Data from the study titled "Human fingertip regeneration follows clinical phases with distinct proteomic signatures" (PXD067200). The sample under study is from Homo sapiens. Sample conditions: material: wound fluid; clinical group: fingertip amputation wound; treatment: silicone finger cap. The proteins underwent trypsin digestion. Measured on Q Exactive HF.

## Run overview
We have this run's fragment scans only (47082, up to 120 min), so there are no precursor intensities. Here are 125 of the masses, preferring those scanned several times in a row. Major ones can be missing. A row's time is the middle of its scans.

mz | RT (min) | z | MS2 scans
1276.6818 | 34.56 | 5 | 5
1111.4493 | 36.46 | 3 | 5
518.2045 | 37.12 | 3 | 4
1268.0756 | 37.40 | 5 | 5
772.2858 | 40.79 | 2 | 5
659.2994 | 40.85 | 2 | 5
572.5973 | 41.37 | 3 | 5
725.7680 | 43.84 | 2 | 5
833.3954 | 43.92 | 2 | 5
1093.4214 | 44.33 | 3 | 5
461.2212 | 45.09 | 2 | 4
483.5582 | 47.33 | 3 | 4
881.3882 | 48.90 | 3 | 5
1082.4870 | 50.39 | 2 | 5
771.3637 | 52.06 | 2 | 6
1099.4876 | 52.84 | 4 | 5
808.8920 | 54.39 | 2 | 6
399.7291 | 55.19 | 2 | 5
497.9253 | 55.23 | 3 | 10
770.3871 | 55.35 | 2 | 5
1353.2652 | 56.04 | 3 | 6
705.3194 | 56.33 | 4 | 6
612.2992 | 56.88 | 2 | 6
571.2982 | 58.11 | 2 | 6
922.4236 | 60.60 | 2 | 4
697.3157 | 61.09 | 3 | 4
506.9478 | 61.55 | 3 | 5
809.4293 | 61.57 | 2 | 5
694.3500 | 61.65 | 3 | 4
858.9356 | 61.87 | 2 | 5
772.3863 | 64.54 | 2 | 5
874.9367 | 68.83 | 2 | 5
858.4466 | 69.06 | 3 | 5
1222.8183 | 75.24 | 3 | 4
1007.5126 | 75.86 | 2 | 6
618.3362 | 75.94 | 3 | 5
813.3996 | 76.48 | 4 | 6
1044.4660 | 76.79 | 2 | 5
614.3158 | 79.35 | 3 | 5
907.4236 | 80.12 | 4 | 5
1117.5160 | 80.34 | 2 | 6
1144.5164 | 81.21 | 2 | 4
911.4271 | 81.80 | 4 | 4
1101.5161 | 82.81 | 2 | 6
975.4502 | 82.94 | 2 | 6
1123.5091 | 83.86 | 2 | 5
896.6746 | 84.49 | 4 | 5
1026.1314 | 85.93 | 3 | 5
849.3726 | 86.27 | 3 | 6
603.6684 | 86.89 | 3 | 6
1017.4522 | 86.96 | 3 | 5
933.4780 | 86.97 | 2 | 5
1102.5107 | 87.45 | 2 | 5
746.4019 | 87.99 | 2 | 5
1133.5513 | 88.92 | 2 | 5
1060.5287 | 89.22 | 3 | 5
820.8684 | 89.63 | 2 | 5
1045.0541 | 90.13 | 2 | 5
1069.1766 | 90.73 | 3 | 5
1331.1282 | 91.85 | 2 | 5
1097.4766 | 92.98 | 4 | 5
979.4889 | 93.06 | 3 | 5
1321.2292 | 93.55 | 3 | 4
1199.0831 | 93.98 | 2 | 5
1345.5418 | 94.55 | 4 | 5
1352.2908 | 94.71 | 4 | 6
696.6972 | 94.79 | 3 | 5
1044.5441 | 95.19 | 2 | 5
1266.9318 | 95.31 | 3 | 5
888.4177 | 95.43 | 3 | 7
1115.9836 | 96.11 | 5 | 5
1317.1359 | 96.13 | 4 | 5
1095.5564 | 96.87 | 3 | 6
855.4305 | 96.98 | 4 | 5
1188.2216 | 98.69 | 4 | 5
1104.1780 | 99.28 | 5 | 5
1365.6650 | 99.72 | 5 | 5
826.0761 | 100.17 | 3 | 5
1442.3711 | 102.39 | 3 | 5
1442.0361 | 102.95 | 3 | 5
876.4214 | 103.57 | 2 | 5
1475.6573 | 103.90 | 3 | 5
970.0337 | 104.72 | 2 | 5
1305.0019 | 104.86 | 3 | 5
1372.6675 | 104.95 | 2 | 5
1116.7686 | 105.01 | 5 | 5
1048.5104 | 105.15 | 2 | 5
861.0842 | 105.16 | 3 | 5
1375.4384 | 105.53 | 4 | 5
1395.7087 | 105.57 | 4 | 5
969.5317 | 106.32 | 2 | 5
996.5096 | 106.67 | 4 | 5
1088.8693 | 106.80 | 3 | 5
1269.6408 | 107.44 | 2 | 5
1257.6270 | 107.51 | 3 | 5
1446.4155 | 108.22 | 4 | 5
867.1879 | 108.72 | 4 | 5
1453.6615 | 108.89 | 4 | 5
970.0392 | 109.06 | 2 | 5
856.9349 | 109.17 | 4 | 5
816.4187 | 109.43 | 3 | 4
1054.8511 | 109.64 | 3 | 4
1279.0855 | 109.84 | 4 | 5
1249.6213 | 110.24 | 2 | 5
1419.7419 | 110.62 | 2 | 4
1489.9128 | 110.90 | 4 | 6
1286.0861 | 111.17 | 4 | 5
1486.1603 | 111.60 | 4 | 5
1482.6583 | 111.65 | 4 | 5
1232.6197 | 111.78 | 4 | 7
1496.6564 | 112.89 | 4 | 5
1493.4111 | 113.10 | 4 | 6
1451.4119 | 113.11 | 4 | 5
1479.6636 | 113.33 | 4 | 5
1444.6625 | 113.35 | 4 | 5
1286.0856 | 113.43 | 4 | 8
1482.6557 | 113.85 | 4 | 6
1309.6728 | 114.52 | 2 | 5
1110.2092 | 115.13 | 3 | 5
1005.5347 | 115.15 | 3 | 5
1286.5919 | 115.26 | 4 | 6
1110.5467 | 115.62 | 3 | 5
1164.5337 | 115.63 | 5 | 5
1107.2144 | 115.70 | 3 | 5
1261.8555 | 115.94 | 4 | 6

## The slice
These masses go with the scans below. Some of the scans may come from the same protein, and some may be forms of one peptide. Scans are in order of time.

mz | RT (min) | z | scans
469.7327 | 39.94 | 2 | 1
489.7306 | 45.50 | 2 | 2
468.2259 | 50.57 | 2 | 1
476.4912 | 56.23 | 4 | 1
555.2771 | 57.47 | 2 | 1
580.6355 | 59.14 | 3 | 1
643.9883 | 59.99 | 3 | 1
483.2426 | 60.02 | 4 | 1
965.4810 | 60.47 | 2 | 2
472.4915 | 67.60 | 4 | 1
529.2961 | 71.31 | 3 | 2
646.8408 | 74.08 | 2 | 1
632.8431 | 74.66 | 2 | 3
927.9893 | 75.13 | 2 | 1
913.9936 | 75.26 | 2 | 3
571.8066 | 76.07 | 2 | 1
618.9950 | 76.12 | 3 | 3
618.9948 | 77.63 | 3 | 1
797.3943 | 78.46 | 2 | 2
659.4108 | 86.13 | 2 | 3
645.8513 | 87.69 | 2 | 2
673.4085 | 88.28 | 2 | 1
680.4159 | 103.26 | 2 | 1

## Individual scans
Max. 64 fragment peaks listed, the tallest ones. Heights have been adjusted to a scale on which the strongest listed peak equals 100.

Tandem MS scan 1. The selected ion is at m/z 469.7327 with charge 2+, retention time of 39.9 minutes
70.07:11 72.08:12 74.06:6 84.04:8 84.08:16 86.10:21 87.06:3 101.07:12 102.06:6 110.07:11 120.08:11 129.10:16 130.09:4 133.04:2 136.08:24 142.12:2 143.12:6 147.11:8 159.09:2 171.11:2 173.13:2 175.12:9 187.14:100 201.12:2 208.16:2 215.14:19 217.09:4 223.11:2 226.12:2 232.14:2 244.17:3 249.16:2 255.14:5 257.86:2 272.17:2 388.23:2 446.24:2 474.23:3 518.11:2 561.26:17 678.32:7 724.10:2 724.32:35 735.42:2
Peptide: TLYSS[Formyl]SPR, 40%; or TLYSSS[Formyl]PR, 40%; or TLYS[Formyl]SSPR, 10%
The peaks do not settle the modification site.
Protein: Plasma protease C1 inhibitor (SERPING1, P05155)
Fragment ions under the best match: {"175.12": "y1 +R", "272.17": "y2 +P", "474.23": "y4 +S[Formyl]S", "561.26": "y5 +S", "724.32": "y6 +Y", "215.14": "b2 +TL", "255.14": "y2-NH3", "74.06": "a1", "187.14": "a2", "70.07": "immonium P", "86.10": "immonium L/I", "136.08": "immonium Y"}

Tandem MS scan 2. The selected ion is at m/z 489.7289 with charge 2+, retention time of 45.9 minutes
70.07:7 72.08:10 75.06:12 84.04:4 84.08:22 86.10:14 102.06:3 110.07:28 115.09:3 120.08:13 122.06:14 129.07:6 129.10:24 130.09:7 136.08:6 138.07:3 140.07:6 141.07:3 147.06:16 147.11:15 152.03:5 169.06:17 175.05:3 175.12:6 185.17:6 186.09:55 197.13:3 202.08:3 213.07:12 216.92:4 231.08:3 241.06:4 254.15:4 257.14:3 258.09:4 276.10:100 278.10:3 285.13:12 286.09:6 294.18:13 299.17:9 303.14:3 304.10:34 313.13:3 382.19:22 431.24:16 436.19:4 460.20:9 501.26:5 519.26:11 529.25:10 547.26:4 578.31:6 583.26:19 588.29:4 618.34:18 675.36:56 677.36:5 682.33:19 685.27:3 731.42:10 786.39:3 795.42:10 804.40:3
Peptide: [Carbamyl]-MEPFHFK, 75%; or another sequence or form, 25%
Protein: Plasma protease C1 inhibitor (SERPING1, P05155), if the peptide is right
Fragment ions: {"147.11": "y1 +K", "294.18": "y2 +F", "431.24": "y3 +H", "578.31": "y4 +F", "675.36": "y5 +P", "804.40": "y6 +E", "175.05": "b1 +[Carbamyl]-M", "304.10": "b2 +E", "685.27": "b5 +PFH", "129.10": "y1-H2O", "130.09": "y1-NH3", "786.39": "y6-H2O", "286.09": "b2-H2O", "147.06": "a1", "276.10": "a2", "257.14": "internal FH-CO", "285.13": "internal FH", "382.19": "internal PFH", "529.25": "internal PFHF", "70.07": "immonium P", "84.04": "immonium E-H2O", "84.08": "immonium K-NH3", "102.06": "immonium E", "110.07": "immonium H", "120.08": "immonium F"}

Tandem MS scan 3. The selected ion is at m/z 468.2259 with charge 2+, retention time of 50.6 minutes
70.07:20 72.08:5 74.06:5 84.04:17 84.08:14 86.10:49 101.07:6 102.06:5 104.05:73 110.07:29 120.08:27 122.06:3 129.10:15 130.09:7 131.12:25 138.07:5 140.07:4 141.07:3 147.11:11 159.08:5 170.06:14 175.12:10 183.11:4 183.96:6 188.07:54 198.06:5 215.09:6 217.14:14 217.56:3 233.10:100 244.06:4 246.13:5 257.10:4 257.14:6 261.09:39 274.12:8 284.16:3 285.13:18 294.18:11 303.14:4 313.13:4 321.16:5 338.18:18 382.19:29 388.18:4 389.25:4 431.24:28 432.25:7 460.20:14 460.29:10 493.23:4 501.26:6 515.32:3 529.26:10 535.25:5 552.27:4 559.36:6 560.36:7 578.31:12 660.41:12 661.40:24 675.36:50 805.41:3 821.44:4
Peptide: MEPFHFK, 99%
Protein: Plasma protease C1 inhibitor (SERPING1, P05155)
Fragment ions: {"147.11": "y1 +K", "294.18": "y2 +F", "431.24": "y3 +H", "578.31": "y4 +F", "675.36": "y5 +P", "338.18": "y5²⁺", "261.09": "b2 +ME", "129.10": "y1-H2O", "130.09": "y1-NH3", "233.10": "a2", "257.14": "internal FH-CO", "285.13": "internal FH", "382.19": "internal PFH", "529.26": "internal PFHF", "70.07": "immonium P", "84.04": "immonium E-H2O", "84.08": "immonium K-NH3", "102.06": "immonium E", "104.05": "immonium M", "110.07": "immonium H", "120.08": "immonium F"}
Another precursor seems to contribute: LC[Carbamidomethyl]TVATLR (2+), giving y1 175.12, b2 274.12, y3 389.25, y4 460.29, y5 559.36, y6 660.41

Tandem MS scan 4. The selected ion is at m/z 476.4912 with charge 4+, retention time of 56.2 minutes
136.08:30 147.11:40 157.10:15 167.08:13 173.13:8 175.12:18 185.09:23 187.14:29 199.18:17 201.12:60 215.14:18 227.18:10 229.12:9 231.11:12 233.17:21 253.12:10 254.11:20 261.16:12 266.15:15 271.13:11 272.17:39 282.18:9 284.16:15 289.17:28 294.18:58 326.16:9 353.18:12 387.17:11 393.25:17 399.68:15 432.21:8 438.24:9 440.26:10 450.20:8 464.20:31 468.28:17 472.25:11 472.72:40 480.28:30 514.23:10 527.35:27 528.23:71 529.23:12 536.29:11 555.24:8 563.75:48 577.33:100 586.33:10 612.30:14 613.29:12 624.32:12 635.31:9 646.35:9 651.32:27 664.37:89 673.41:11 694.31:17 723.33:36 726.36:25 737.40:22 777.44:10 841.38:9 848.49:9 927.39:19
Peptide: HRLEDM[Oxidation]EQALSPSVFK, 99%
Protein: Plasma protease C1 inhibitor (SERPING1, P05155)
Fragment ions: {"147.11": "y1 +K", "294.18": "y2 +F", "393.25": "y3 +V", "480.28": "y4 +S", "577.33": "y5 +P", "289.17": "y5²⁺", "664.37": "y6 +S", "777.44": "y7 +L", "848.49": "y8 +A", "536.29": "b4", "651.32": "b5 +D", "326.16": "b5²⁺", "399.68": "b6²⁺ +M[Oxidation]", "927.39": "b7 +E", "464.20": "b7²⁺", "528.23": "b8²⁺ +Q", "563.75": "b9²⁺ +A", "646.35": "y6-H2O", "555.24": "b9-NH3²⁺", "157.10": "internal SP-CO", "167.08": "internal SP-H2O", "173.13": "internal LS-CO", "185.09": "internal SP", "201.12": "internal LS", "266.15": "internal PSV-H2O", "284.16": "internal PSV"}

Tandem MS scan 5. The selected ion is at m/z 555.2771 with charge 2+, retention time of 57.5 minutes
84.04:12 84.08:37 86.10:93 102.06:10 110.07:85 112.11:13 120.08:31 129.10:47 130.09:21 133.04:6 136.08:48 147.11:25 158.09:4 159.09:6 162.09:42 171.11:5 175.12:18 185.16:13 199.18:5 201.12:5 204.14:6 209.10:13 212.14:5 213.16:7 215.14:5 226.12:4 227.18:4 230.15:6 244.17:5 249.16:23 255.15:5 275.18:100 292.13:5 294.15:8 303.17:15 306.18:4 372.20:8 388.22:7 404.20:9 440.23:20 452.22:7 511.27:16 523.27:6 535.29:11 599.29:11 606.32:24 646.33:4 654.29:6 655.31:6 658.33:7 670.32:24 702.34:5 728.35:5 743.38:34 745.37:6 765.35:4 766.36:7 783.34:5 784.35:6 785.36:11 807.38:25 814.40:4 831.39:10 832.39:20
Peptide: [Delta:H(2)C(2)]-LYHAFSAM[Oxidation]K, 85%; or another sequence or form, 15%
Protein: Plasma protease C1 inhibitor (SERPING1, P05155)
Fragment ions: {"147.11": "y1 +K", "294.15": "y2 +M[Oxidation]", "452.22": "y4 +SA", "599.29": "y5 +F", "670.32": "y6 +A", "807.38": "y7 +H", "404.20": "y7²⁺", "303.17": "b2 +[Delta:H(2)C(2)]-LY", "440.23": "b3 +H", "511.27": "b4 +A", "658.33": "b5 +F", "745.37": "b6 +S", "129.10": "y1-H2O", "130.09": "y1-NH3", "230.15": "y2-CH4SO", "388.22": "y4-CH4SO", "535.29": "y5-CH4SO", "606.32": "y6-CH4SO", "743.38": "y7-CH4SO", "372.20": "y7-CH4SO²⁺", "112.11": "a1", "275.18": "a2", "209.10": "internal HA", "84.08": "immonium K-NH3", "86.10": "immonium L/I", "110.07": "immonium H", "120.08": "immonium F", "136.08": "immonium Y"}

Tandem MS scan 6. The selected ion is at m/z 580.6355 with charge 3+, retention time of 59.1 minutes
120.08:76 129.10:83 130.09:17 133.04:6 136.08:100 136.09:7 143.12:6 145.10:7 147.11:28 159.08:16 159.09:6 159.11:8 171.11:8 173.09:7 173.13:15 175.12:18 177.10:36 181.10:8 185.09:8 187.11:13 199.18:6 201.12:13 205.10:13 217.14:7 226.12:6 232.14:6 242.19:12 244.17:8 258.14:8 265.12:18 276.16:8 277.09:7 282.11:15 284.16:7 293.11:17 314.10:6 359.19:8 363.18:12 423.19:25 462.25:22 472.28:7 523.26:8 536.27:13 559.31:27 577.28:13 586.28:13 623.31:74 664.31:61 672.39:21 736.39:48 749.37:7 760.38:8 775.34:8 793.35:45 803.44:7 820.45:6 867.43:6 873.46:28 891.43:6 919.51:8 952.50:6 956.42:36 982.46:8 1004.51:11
Peptide: IKVTTSQDMLSIM[Oxidation]EK, 99%
Protein: Plasma protease C1 inhibitor (SERPING1, P05155)
Fragment ions: {"147.11": "y1 +K", "276.16": "y2 +E", "423.19": "y3 +M[Oxidation]", "536.27": "y4 +I", "623.31": "y5 +S", "736.39": "y6 +L", "867.43": "y7 +M", "982.46": "y8 +D", "242.19": "b2 +IK", "873.46": "b8", "1004.51": "b9 +M", "129.10": "y1-H2O", "130.09": "y1-NH3", "258.14": "y2-H2O", "359.19": "y3-CH4SO", "472.28": "y4-CH4SO", "559.31": "y5-CH4SO", "672.39": "y6-CH4SO", "803.44": "y7-CH4SO"}

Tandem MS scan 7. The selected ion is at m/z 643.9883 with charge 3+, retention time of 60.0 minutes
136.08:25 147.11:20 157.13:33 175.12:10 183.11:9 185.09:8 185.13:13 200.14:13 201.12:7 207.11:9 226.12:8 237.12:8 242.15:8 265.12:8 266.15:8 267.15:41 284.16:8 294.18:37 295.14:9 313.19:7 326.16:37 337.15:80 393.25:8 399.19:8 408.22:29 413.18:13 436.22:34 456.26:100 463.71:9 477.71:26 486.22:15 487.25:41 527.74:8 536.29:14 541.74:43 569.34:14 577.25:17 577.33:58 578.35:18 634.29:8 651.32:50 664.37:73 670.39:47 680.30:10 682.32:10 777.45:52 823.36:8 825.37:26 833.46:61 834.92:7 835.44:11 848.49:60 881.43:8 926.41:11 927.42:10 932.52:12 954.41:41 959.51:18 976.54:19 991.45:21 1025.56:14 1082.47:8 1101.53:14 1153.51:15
Peptide: not identified

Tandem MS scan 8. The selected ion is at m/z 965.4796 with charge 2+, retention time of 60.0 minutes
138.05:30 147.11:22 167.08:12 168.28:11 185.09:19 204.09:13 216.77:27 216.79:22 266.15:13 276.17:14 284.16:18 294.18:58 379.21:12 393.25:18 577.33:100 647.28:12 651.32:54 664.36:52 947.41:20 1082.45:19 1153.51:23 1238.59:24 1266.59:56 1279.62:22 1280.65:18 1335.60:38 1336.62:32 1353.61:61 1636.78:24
Peptide: unassigned

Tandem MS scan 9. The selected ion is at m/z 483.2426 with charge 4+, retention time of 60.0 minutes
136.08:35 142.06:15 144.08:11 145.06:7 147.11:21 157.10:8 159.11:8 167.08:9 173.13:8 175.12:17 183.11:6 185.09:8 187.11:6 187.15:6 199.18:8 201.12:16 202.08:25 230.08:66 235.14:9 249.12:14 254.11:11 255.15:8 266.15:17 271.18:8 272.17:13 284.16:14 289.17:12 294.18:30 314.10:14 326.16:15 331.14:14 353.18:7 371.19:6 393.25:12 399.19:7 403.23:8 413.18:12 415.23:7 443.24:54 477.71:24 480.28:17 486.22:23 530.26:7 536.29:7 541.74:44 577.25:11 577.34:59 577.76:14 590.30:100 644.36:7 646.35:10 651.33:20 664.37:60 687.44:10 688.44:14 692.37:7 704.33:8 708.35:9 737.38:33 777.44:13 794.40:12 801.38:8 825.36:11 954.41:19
Peptide: unknown

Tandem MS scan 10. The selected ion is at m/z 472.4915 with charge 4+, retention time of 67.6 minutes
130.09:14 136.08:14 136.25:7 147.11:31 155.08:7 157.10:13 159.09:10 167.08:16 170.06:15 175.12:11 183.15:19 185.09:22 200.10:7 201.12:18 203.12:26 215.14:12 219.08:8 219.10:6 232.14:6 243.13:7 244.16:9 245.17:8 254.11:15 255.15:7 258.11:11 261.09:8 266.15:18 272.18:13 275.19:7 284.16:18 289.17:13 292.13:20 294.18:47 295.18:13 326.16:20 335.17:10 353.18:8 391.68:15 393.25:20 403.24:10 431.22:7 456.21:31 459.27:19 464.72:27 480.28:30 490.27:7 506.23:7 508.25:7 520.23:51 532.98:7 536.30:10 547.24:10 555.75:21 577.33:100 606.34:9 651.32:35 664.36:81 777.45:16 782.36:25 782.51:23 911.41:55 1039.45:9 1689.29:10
Against scan 4, the neutral mass is about 16.00 Da lighter. The peaks in common include scan 4's y1, y2, y3, y4, y5, y5²⁺, y6 and y7. Moved by the same mass, divided by the ion's charge: scan 4's b6²⁺ to 391.68, b7 to 911.41, b7²⁺ to 456.21, b8²⁺ to 520.23, b9²⁺ to 555.75.
Peptide: HRLEDMEQALSPSVFK, 99%
Protein: Plasma protease C1 inhibitor (SERPING1, P05155)
Fragment ions: {"147.11": "y1 +K", "294.18": "y2 +F", "393.25": "y3 +V", "480.28": "y4 +S", "577.33": "y5 +P", "289.17": "y5²⁺", "664.36": "y6 +S", "777.45": "y7 +L", "536.30": "b4", "651.32": "b5 +D", "326.16": "b5²⁺", "782.36": "b6 +M", "391.68": "b6²⁺", "911.41": "b7 +E", "456.21": "b7²⁺", "1039.45": "b8 +Q", "520.23": "b8²⁺", "555.75": "b9²⁺ +A", "130.09": "y1-NH3", "547.24": "b9-NH3²⁺", "157.10": "internal SP-CO", "167.08": "internal SP-H2O", "185.09": "internal SP", "200.10": "internal QA", "201.12": "internal LS", "215.14": "internal LE-CO", "243.13": "internal LE", "258.11": "internal EQ", "261.09": "internal ME", "266.15": "internal PSV-H2O", "284.16": "internal PSV"}

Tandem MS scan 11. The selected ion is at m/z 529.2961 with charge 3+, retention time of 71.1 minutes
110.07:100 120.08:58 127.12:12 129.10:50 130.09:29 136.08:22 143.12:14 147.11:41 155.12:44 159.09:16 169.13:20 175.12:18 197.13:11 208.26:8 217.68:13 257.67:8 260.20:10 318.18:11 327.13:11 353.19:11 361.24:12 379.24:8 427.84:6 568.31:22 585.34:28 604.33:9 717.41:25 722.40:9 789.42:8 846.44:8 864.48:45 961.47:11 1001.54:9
Peptide: [Delta:H(2)C(2)]-KYPVAHFIDQTLK, 90%
Protein: Plasma protease C1 inhibitor (SERPING1, P05155)
Fragment ions: {"147.11": "y1 +K", "260.20": "y2 +L", "361.24": "y3 +T", "604.33": "y5 +DQ", "717.41": "y6 +I", "864.48": "y7 +F", "1001.54": "y8 +H", "155.12": "b1 +[Delta:H(2)C(2)]-K", "318.18": "b2 +Y", "585.34": "b5 +PVA", "722.40": "b6 +H", "129.10": "y1-H2O", "130.09": "y1-NH3", "568.31": "b5-NH3", "353.19": "b6-NH3²⁺", "127.12": "a1", "169.13": "internal PV-CO", "197.13": "internal PV", "110.07": "immonium H", "120.08": "immonium F", "136.08": "immonium Y"}

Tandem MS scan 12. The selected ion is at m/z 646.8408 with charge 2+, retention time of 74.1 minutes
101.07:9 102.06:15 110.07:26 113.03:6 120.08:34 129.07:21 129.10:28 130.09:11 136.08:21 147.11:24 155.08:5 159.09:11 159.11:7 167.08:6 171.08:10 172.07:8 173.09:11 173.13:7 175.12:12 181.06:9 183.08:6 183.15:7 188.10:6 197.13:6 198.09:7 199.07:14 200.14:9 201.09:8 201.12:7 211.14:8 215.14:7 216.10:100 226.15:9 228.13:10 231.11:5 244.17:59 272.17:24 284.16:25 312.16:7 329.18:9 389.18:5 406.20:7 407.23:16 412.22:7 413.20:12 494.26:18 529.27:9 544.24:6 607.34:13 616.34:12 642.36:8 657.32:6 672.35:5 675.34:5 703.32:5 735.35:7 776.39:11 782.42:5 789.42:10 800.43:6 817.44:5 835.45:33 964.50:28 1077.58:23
Peptide: TNLES[Formyl]ILSYPK, 90%
Protein: Plasma protease C1 inhibitor (SERPING1, P05155)
Fragment ions: {"147.11": "y1 +K", "244.17": "y2 +P", "407.23": "y3 +Y", "494.26": "y4 +S", "607.34": "y5 +L", "835.45": "y7 +S[Formyl]I", "964.50": "y8 +E", "1077.58": "y9 +L", "216.10": "b2 +TN", "329.18": "b3 +L", "129.10": "y1-H2O", "130.09": "y1-NH3", "226.15": "y2-H2O", "817.44": "y7-H2O", "198.09": "b2-H2O", "199.07": "b2-NH3", "312.16": "b3-NH3", "188.10": "a2", "173.13": "internal LS-CO", "200.14": "internal NL-CO", "201.12": "internal LS", "228.13": "internal NL", "102.06": "immonium E", "136.08": "immonium Y"}

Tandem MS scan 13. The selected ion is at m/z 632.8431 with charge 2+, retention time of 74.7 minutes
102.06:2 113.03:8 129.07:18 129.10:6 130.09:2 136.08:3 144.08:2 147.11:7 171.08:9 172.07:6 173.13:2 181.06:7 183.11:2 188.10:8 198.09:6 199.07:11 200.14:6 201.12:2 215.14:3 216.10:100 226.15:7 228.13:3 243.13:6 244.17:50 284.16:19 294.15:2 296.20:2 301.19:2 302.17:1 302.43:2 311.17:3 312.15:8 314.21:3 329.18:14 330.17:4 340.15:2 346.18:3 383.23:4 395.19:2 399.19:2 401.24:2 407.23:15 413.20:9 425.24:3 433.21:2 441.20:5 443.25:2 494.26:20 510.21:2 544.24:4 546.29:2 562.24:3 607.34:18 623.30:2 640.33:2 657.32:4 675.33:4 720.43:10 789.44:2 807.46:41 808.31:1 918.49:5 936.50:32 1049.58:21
Compared with scan 12, the neutral mass is about 28.00 Da lighter. The peaks in common include that scan's b2, b3, y1, y2, y3, y4 and y5. Shifted by that mass: that scan's y7 to 807.46, y8 to 936.50, y9 to 1049.58.
Peptide: TNLESILSYPK, 99%
Protein: Plasma protease C1 inhibitor (SERPING1, P05155)
Fragment ions: {"147.11": "y1 +K", "244.17": "y2 +P", "407.23": "y3 +Y", "494.26": "y4 +S", "607.34": "y5 +L", "720.43": "y6 +I", "807.46": "y7 +S", "936.50": "y8 +E", "1049.58": "y9 +L", "216.10": "b2 +TN", "329.18": "b3 +L", "129.10": "y1-H2O", "130.09": "y1-NH3", "226.15": "y2-H2O", "918.49": "y8-H2O", "198.09": "b2-H2O", "199.07": "b2-NH3", "311.17": "b3-H2O", "312.15": "b3-NH3", "441.20": "b4-NH3", "640.33": "b6-H2O", "188.10": "a2", "301.19": "a3", "173.13": "internal SI-CO", "183.11": "internal SI-H2O", "200.14": "internal NL-CO", "201.12": "internal SI", "215.14": "internal LE-CO", "228.13": "internal NL", "243.13": "internal LE", "296.20": "internal SIL-H2O", "314.21": "internal SIL", "330.17": "internal LES", "401.24": "internal SILS", "443.25": "internal LESI", "102.06": "immonium E", "136.08": "immonium Y"}

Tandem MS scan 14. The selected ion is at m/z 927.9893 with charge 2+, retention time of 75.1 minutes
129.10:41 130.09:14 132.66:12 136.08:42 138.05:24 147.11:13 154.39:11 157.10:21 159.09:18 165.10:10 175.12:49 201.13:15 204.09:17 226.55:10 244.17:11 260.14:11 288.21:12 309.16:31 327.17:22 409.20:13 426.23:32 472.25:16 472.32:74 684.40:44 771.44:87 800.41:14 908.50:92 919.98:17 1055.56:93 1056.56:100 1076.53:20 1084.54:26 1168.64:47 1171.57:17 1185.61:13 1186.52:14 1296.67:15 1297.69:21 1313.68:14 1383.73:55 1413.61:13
Peptide: GVTSVS[Formyl]QIFHSPDLAIR, 55%; or GVTS[Formyl]VSQIFHSPDLAIR, 15%; or GVT[Formyl]SVSQIFHSPDLAIR, 10%; or another sequence or form, 20%
The peaks do not settle the modification site.
Protein: Plasma protease C1 inhibitor (SERPING1, P05155)
Fragment ions under the best match: {"175.12": "y1 +R", "288.21": "y2 +I", "472.32": "y4 +LA", "684.40": "y6 +PD", "771.44": "y7 +S", "908.50": "y8 +H", "1055.56": "y9 +F", "1168.64": "y10 +I", "157.10": "b2 +GV", "800.41": "b8", "1084.54": "b10 +FH", "1171.57": "b11 +S", "327.17": "b4-H2O", "426.23": "b5-H2O", "129.10": "a2", "1056.56": "y9 M+1"}

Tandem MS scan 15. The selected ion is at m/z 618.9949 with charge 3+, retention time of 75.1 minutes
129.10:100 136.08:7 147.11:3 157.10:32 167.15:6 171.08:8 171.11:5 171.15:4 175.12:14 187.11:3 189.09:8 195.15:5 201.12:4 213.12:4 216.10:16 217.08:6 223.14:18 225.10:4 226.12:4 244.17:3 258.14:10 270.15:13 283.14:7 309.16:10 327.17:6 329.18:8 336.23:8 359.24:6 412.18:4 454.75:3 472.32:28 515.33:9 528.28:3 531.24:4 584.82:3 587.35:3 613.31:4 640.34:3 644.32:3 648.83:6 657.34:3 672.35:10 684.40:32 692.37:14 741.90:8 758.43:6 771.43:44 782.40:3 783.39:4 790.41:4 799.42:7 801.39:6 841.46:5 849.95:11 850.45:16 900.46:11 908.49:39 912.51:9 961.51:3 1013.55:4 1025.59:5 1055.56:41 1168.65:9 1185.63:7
Peptide: GVTS[Formyl]VSQIFHSPDLAIR, 85%; or another sequence or form, 15%
Protein: Plasma protease C1 inhibitor (SERPING1, P05155)
Fragment ions: {"175.12": "y1 +R", "359.24": "y3 +AI", "472.32": "y4 +L", "587.35": "y5 +D", "684.40": "y6 +P", "771.43": "y7 +S", "908.49": "y8 +H", "454.75": "y8²⁺", "1055.56": "y9 +F", "528.28": "y9²⁺", "1168.65": "y10 +I", "584.82": "y10²⁺", "692.37": "y12²⁺ +SQ", "741.90": "y13²⁺ +V", "799.42": "y14²⁺ +S[Formyl]", "849.95": "y15²⁺ +T", "157.10": "b2 +GV", "258.14": "b3 +T", "640.34": "y11-NH3²⁺", "790.41": "y14-H2O²⁺", "782.40": "b8-H2O", "783.39": "b8-NH3", "129.10": "a2", "187.11": "internal VS", "189.09": "internal TS[Formyl]-CO", "201.12": "internal VT", "216.10": "internal SQ", "217.08": "internal TS[Formyl]", "225.10": "internal HS", "329.18": "internal SQI", "850.45": "y15²⁺ M+1"}

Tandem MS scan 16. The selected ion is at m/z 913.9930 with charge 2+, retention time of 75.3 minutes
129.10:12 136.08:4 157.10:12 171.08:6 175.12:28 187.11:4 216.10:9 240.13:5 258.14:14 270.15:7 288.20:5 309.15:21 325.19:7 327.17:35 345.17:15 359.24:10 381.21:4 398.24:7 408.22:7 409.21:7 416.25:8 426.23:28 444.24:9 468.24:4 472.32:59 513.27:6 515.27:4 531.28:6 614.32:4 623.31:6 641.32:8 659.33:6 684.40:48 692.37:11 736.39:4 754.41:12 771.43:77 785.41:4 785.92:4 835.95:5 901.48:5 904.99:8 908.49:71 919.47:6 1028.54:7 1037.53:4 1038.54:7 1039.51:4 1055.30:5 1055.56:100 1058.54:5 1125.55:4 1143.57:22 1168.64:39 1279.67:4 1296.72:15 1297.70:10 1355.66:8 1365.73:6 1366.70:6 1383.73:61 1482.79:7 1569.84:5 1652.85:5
Compared with scan 15, the neutral mass is about 27.99 Da lighter. Recurring here: that scan's y3, y4, y6, y7, y8, y9, y10 and y12²⁺. Shifted by that mass, divided by the ion's charge: scan 15's y14²⁺ to 785.41, y15²⁺ to 835.95.
Peptide: GVTSVSQIFHSPDLAIR, 99%
Protein: Plasma protease C1 inhibitor (SERPING1, P05155)
Fragment ions: {"175.12": "y1 +R", "288.20": "y2 +I", "359.24": "y3 +A", "472.32": "y4 +L", "684.40": "y6 +PD", "771.43": "y7 +S", "908.49": "y8 +H", "1055.56": "y9 +F", "1168.64": "y10 +I", "1383.73": "y12 +SQ", "692.37": "y12²⁺", "1482.79": "y13 +V", "1569.84": "y14 +S", "785.41": "y14²⁺", "835.95": "y15²⁺ +T", "157.10": "b2 +GV", "258.14": "b3 +T", "345.17": "b4 +S", "444.24": "b5 +V", "531.28": "b6 +S", "659.33": "b7 +Q", "1143.57": "b11", "1355.66": "b13 +PD", "1652.85": "b16 +LAI", "1279.67": "y11-NH3", "1365.73": "y12-H2O", "1366.70": "y12-NH3", "240.13": "b3-H2O", "327.17": "b4-H2O", "426.23": "b5-H2O", "513.27": "b6-H2O", "641.32": "b7-H2O", "754.41": "b8-H2O", "901.48": "b9-H2O", "1038.54": "b10-H2O", "1039.51": "b10-NH3", "1125.55": "b11-H2O", "129.10": "a2", "416.25": "a5", "904.99": "p-H2O²⁺", "187.11": "internal SV", "216.10": "internal SQ"}

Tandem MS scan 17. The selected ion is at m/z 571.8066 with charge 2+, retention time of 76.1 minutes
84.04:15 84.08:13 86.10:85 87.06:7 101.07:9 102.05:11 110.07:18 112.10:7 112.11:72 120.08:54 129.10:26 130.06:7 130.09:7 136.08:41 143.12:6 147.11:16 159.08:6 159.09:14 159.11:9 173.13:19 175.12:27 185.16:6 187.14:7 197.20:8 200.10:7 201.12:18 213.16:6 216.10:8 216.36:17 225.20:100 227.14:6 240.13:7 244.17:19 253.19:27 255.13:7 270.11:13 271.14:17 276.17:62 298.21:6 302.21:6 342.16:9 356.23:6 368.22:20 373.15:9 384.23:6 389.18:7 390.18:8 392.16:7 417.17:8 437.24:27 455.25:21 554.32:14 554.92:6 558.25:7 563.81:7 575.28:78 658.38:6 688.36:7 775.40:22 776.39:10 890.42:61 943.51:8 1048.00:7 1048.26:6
Peptide: [Delta:H(2)C(2)]-LLDSLPSDTR, 85%; or another sequence or form, 15%
Protein: Plasma protease C1 inhibitor (SERPING1, P05155)
Fragment ions: {"175.12": "y1 +R", "276.17": "y2 +T", "575.28": "y5 +PSD", "688.36": "y6 +L", "775.40": "y7 +S", "890.42": "y8 +D", "253.19": "b2 +[Delta:H(2)C(2)]-LL", "368.22": "b3 +D", "455.25": "b4 +S", "558.25": "y5-NH3", "437.24": "b4-H2O", "112.11": "a1", "225.20": "a2", "173.13": "internal SL-CO", "201.12": "internal SL", "86.10": "immonium L/I"}

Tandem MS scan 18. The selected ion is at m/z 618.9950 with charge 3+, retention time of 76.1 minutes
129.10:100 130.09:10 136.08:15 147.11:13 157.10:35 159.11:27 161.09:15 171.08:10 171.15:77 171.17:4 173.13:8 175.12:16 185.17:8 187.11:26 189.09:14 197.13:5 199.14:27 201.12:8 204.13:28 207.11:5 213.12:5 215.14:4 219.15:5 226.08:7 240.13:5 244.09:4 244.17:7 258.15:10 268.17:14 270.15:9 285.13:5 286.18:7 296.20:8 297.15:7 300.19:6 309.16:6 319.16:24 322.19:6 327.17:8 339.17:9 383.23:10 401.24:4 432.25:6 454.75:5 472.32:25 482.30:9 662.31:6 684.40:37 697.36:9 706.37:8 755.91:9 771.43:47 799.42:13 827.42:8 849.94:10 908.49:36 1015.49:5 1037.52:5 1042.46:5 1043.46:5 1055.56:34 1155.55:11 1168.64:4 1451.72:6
The same precursor as scan 15. A modification may sit on another residue here, which would move the fragments between the two sites. Recurring here: scan 15's y6, y7, y8, y8²⁺, y9, y10, y14²⁺ and y15²⁺.
Peptide: GVTSVS[Formyl]QIFHSPDLAIR, 85%; or another sequence or form, 15%
Protein: Plasma protease C1 inhibitor (SERPING1, P05155)
Fragment ions: {"175.12": "y1 +R", "472.32": "y4 +LAI", "684.40": "y6 +PD", "771.43": "y7 +S", "908.49": "y8 +H", "454.75": "y8²⁺", "1055.56": "y9 +F", "1168.64": "y10 +I", "706.37": "y12²⁺ +S[Formyl]Q", "755.91": "y13²⁺ +V", "799.42": "y14²⁺ +S", "849.94": "y15²⁺ +T", "157.10": "b2 +GV", "258.15": "b3 +T", "697.36": "y12-H2O²⁺", "240.13": "b3-H2O", "327.17": "b4-H2O", "129.10": "a2", "159.11": "internal SV-CO", "161.09": "internal TS-CO", "171.08": "internal TS-H2O", "173.13": "internal VT-CO", "187.11": "internal SV", "189.09": "internal TS", "201.12": "internal VT", "226.08": "internal S[Formyl]Q-H2O", "244.09": "internal S[Formyl]Q", "285.13": "internal FH"}

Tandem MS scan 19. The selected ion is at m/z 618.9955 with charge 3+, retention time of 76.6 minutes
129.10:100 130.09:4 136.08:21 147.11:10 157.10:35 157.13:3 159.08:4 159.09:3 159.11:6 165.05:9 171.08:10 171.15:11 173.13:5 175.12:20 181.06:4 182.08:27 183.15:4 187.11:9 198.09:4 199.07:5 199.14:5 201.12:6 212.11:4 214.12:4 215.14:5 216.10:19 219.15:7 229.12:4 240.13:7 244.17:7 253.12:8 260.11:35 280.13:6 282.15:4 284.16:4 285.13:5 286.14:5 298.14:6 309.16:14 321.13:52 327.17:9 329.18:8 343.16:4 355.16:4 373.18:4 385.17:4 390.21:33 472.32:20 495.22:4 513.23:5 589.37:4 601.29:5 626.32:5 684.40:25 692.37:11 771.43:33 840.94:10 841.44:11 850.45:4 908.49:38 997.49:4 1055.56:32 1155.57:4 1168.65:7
Same precursor as scan 18. A modification may sit on another residue here, which would move the fragments between the two sites. Recurring here: scan 18's b2, y1, y4, y6, y7, y8, y9 and y10.
Peptide: GVTS[Formyl]VSQIFHSPDLAIR, 50%; or GVT[Formyl]SVSQIFHSPDLAIR, 35%; or another sequence or form, 15%
The peaks do not settle the modification site.
Protein: Plasma protease C1 inhibitor (SERPING1, P05155)
Fragment ions under the best match: {"175.12": "y1 +R", "472.32": "y4 +LAI", "684.40": "y6 +PD", "771.43": "y7 +S", "908.49": "y8 +H", "1055.56": "y9 +F", "1168.65": "y10 +I", "692.37": "y12²⁺ +SQ", "157.10": "b2 +GV", "840.94": "b16²⁺", "841.44": "y15-NH3²⁺", "240.13": "b3-H2O", "355.16": "b4-H2O", "129.10": "a2", "159.11": "internal VS-CO", "173.13": "internal VT-CO", "187.11": "internal VS", "198.09": "internal SQ-H2O", "201.12": "internal VT", "216.10": "internal SQ", "229.12": "internal DL", "285.13": "internal FH", "329.18": "internal SQI"}

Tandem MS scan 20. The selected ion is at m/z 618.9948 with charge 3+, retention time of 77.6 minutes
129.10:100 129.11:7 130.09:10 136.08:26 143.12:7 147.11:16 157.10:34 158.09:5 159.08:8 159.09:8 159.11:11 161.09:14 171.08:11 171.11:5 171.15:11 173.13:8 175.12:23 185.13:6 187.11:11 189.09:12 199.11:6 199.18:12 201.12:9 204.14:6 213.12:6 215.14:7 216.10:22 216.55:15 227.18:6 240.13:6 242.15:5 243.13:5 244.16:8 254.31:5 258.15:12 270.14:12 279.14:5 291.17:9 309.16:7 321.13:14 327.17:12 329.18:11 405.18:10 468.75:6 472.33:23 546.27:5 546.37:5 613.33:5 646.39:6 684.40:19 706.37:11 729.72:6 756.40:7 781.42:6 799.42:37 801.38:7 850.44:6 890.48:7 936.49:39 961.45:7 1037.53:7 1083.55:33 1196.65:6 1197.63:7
The same precursor as scan 15, but 2 min later. A modification may sit on another residue here, which would move the fragments between the two sites. The peaks in common include scan 15's b2, b3, y1, y4 and y6.
Peptide: GVTSVSQIFHS[Formyl]PDLAIR, 90%
Protein: Plasma protease C1 inhibitor (SERPING1, P05155)
Fragment ions: {"175.12": "y1 +R", "472.33": "y4 +LAI", "684.40": "y6 +PD", "799.42": "y7 +S[Formyl]", "936.49": "y8 +H", "468.75": "y8²⁺", "1083.55": "y9 +F", "1196.65": "y10 +I", "706.37": "y12²⁺ +SQ", "157.10": "b2 +GV", "258.15": "b3 +T", "158.09": "y1-NH3", "781.42": "y7-H2O", "890.48": "y16-H2O²⁺", "240.13": "b3-H2O", "327.17": "b4-H2O", "129.10": "a2", "159.11": "internal SV-CO", "161.09": "internal TS-CO", "171.08": "internal TS-H2O", "173.13": "internal VT-CO", "185.13": "internal LA", "187.11": "internal SV", "189.09": "internal TS", "201.12": "internal VT", "216.10": "internal SQ", "242.15": "internal QI", "329.18": "internal SQI", "129.11": "immonium R"}

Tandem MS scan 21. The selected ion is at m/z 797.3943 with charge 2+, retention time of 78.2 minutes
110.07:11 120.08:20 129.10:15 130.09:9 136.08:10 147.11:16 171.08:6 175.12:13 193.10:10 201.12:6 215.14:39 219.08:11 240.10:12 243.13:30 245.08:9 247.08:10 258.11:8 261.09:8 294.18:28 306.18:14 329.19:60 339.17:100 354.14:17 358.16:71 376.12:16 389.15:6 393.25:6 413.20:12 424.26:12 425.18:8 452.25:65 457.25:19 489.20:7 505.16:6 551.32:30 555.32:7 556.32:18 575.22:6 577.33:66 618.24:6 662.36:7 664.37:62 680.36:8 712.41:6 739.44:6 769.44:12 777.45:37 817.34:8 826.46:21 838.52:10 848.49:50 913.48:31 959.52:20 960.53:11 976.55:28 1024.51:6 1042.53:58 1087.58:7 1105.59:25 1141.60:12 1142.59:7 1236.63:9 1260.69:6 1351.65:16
Against scan 10, the neutral mass is about 293.16 Da lighter. The peaks in common include scan 10's y1, y2, y3, y5, y6 and y7. Shifted by that mass: scan 10's b4 to 243.13 (b2 here), b5 to 358.16 (b3 here), b6 to 489.20 (b4 here), b7 to 618.24 (b5 here).
Peptide: LEDMEQALSPSVFK, 99%
Protein: Plasma protease C1 inhibitor (SERPING1, P05155)
Fragment ions: {"147.11": "y1 +K", "294.18": "y2 +F", "393.25": "y3 +V", "577.33": "y5 +PS", "664.37": "y6 +S", "777.45": "y7 +L", "848.49": "y8 +A", "976.55": "y9 +Q", "1105.59": "y10 +E", "1236.63": "y11 +M", "1351.65": "y12 +D", "243.13": "b2 +LE", "358.16": "b3 +D", "489.20": "b4 +M", "618.24": "b5 +E", "817.34": "b7 +QA", "129.10": "y1-H2O", "130.09": "y1-NH3", "959.52": "y9-NH3", "1087.58": "y10-H2O", "215.14": "a2", "201.12": "internal LS", "219.08": "internal DM-CO", "240.10": "internal EQ-H2O", "245.08": "internal ED", "247.08": "internal DM", "258.11": "internal EQ", "261.09": "internal ME", "376.12": "internal EDM", "389.15": "internal MEQ", "505.16": "internal EDME", "120.08": "immonium F"}

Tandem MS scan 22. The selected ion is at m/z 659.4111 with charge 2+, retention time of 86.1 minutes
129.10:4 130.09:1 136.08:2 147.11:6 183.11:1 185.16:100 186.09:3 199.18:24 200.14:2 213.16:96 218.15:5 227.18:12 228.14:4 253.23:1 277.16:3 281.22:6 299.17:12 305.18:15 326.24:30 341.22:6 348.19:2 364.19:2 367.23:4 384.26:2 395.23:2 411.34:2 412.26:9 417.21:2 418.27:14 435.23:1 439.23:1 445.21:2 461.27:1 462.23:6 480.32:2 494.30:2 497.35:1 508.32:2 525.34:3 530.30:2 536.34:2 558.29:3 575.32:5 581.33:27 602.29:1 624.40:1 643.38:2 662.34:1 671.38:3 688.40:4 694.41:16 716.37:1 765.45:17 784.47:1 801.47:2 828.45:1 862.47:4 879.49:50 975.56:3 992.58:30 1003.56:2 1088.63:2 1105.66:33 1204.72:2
Peptide: LVLLNAIYLSAK, 99%
Protein: Plasma protease C1 inhibitor (SERPING1, P05155)
Fragment ions: {"147.11": "y1 +K", "218.15": "y2 +A", "305.18": "y3 +S", "418.27": "y4 +L", "581.33": "y5 +Y", "694.41": "y6 +I", "765.45": "y7 +A", "879.49": "y8 +N", "992.58": "y9 +L", "1105.66": "y10 +L", "1204.72": "y11 +V", "213.16": "b2 +LV", "326.24": "b3 +L", "624.40": "b6 +LNA", "129.10": "y1-H2O", "130.09": "y1-NH3", "200.14": "y2-H2O", "862.47": "y8-NH3", "1088.63": "y10-NH3", "536.34": "b5-NH3", "185.16": "a2", "186.09": "internal NA", "199.18": "internal LL-CO", "227.18": "internal LL", "228.14": "internal LN", "277.16": "internal IY", "299.17": "internal LNA", "341.22": "internal LLN", "348.19": "internal AIY", "364.19": "internal YLS", "412.26": "internal LLNA", "461.27": "internal AIYL", "462.23": "internal NAIY", "136.08": "immonium Y"}

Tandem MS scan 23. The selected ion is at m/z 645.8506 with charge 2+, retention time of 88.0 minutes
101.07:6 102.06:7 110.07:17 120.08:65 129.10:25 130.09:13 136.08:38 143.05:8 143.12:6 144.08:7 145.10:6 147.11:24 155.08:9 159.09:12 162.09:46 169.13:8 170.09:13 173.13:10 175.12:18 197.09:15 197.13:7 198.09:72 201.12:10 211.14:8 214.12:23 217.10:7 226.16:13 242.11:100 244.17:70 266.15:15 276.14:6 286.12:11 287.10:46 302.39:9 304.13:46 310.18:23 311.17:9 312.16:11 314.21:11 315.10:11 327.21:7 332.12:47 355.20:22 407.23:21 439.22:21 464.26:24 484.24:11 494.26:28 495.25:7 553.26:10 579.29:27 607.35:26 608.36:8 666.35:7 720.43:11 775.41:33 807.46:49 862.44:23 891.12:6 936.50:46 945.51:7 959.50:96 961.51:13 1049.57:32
Relative to scan 13, this peptide measures about 26.01 Da heavier. Shared peaks include scan 13's y1, y2, y3, y4, y5, y6, y7 and y8. Shifted by that mass: that scan's b2 to 242.11, b3 to 355.20.
Peptide: [Delta:H(2)C(2)]-TNLESILSYPK, 85%; or another sequence or form, 15%
Protein: Plasma protease C1 inhibitor (SERPING1, P05155)
Fragment ions: {"147.11": "y1 +K", "244.17": "y2 +P", "407.23": "y3 +Y", "494.26": "y4 +S", "607.35": "y5 +L", "720.43": "y6 +I", "807.46": "y7 +S", "936.50": "y8 +E", "242.11": "b2 +[Delta:H(2)C(2)]-TN", "355.20": "b3 +L", "484.24": "b4 +E", "129.10": "y1-H2O", "130.09": "y1-NH3", "226.16": "y2-H2O", "553.26": "b5-H2O", "666.35": "b6-H2O", "214.12": "a2", "327.21": "a3", "314.21": "internal SIL", "102.06": "immonium E", "136.08": "immonium Y"}

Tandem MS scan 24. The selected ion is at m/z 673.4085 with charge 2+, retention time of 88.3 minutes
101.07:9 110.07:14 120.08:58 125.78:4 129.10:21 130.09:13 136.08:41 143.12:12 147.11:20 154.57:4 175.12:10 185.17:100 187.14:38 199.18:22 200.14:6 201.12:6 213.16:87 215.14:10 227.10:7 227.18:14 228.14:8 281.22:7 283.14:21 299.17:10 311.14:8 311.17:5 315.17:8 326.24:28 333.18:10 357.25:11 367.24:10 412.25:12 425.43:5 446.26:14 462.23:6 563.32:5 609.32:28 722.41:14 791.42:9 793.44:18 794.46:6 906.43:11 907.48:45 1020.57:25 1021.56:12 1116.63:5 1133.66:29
Against scan 22, the neutral mass is about 27.99 Da heavier. Shared peaks include that scan's b2, b3 and y1. Moved by the same mass: that scan's y3 to 333.18, y4 to 446.26, y5 to 609.32, y6 to 722.41, y7 to 793.44.
Peptide: LVLLNAIYLS[Formyl]AK, 90%
Protein: Plasma protease C1 inhibitor (SERPING1, P05155)
Fragment ions: {"147.11": "y1 +K", "333.18": "y3 +S[Formyl]A", "446.26": "y4 +L", "609.32": "y5 +Y", "722.41": "y6 +I", "793.44": "y7 +A", "907.48": "y8 +N", "1020.57": "y9 +L", "1133.66": "y10 +L", "213.16": "b2 +LV", "326.24": "b3 +L", "129.10": "y1-H2O", "130.09": "y1-NH3", "200.14": "y2-H2O", "201.12": "y2-NH3", "315.17": "y3-H2O", "1116.63": "y10-NH3", "185.17": "a2", "199.18": "internal LL-CO", "227.18": "internal LL", "228.14": "internal LN", "299.17": "internal LNA", "412.25": "internal LLNA", "462.23": "internal NAIY", "136.08": "immonium Y"}

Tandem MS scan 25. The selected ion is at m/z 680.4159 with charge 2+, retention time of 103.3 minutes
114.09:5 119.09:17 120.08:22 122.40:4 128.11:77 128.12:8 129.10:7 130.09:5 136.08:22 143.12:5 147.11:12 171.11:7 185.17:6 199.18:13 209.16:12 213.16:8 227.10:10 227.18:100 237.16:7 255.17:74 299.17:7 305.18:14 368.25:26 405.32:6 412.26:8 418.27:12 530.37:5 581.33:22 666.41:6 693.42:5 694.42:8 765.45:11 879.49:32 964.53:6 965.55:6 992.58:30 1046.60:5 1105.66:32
Compared with scan 22, the neutral mass is about 42.01 Da heavier. The peaks in common include scan 22's y3, y4, y5, y6, y7, y8, y9 and y10. Moved by the same mass: scan 22's b2 to 255.17, b3 to 368.25.
Peptide: [Acetyl]-LVLLNAIYLSAK, 80%; or another sequence or form, 20%
Protein: Plasma protease C1 inhibitor (SERPING1, P05155), if the peptide is right
Fragment ions: {"147.11": "y1 +K", "305.18": "y3 +SA", "418.27": "y4 +L", "581.33": "y5 +Y", "694.42": "y6 +I", "765.45": "y7 +A", "879.49": "y8 +N", "992.58": "y9 +L", "1105.66": "y10 +L", "255.17": "b2 +[Acetyl]-LV", "368.25": "b3 +L", "129.10": "y1-H2O", "130.09": "y1-NH3", "237.16": "b2-H2O", "128.11": "a1", "227.18": "a2", "185.17": "internal VL-CO", "213.16": "internal VL", "299.17": "internal LNA", "412.26": "internal LLNA", "136.08": "immonium Y"}

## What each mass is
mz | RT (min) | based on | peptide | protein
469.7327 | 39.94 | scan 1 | TLYSS[Formyl]SPR (site uncertain) | SERPING1
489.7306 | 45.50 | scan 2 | [Carbamyl]-MEPFHFK (uncertain) | SERPING1, if the peptide is right
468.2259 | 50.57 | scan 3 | MEPFHFK | SERPING1
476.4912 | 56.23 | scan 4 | HRLEDM[Oxidation]EQALSPSVFK | SERPING1
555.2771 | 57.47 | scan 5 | [Delta:H(2)C(2)]-LYHAFSAM[Oxidation]K | SERPING1
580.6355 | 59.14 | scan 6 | IKVTTSQDMLSIM[Oxidation]EK | SERPING1
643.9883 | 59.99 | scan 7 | unknown | -
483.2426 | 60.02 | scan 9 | unknown | -
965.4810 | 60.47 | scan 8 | unknown | -
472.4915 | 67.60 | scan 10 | HRLEDMEQALSPSVFK | SERPING1
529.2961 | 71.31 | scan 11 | [Delta:H(2)C(2)]-KYPVAHFIDQTLK | SERPING1
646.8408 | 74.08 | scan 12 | TNLES[Formyl]ILSYPK | SERPING1
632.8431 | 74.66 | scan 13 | TNLESILSYPK | SERPING1
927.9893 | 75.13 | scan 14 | GVTSVS[Formyl]QIFHSPDLAIR (site uncertain) | SERPING1
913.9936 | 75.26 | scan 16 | GVTSVSQIFHSPDLAIR | SERPING1
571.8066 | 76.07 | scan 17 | [Delta:H(2)C(2)]-LLDSLPSDTR | SERPING1
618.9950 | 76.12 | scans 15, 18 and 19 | GVTSVS[Formyl]QIFHSPDLAIR | SERPING1
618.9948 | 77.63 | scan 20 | GVTSVSQIFHS[Formyl]PDLAIR | SERPING1
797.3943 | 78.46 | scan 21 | LEDMEQALSPSVFK | SERPING1
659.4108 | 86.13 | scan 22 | LVLLNAIYLSAK | SERPING1
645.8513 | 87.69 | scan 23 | [Delta:H(2)C(2)]-TNLESILSYPK | SERPING1
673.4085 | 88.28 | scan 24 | LVLLNAIYLS[Formyl]AK | SERPING1
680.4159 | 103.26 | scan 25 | [Acetyl]-LVLLNAIYLSAK (uncertain) | SERPING1, if the peptide is right

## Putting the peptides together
- Scans 1, 3, 4, 5, 6, 10, 11, 12, 13, 14, 15, 16, 17, 18, 19, 20, 21, 22, 23 and 24: 11 peptides of Plasma protease C1 inhibitor (SERPING1, P05155). These scans cover residues 153-161, 191-201, 217-233, 242-249, 277-298, 310-316, 329-341, 365-380 and 401-415 of its 500 residues. Scans 2 and 25 may belong here too.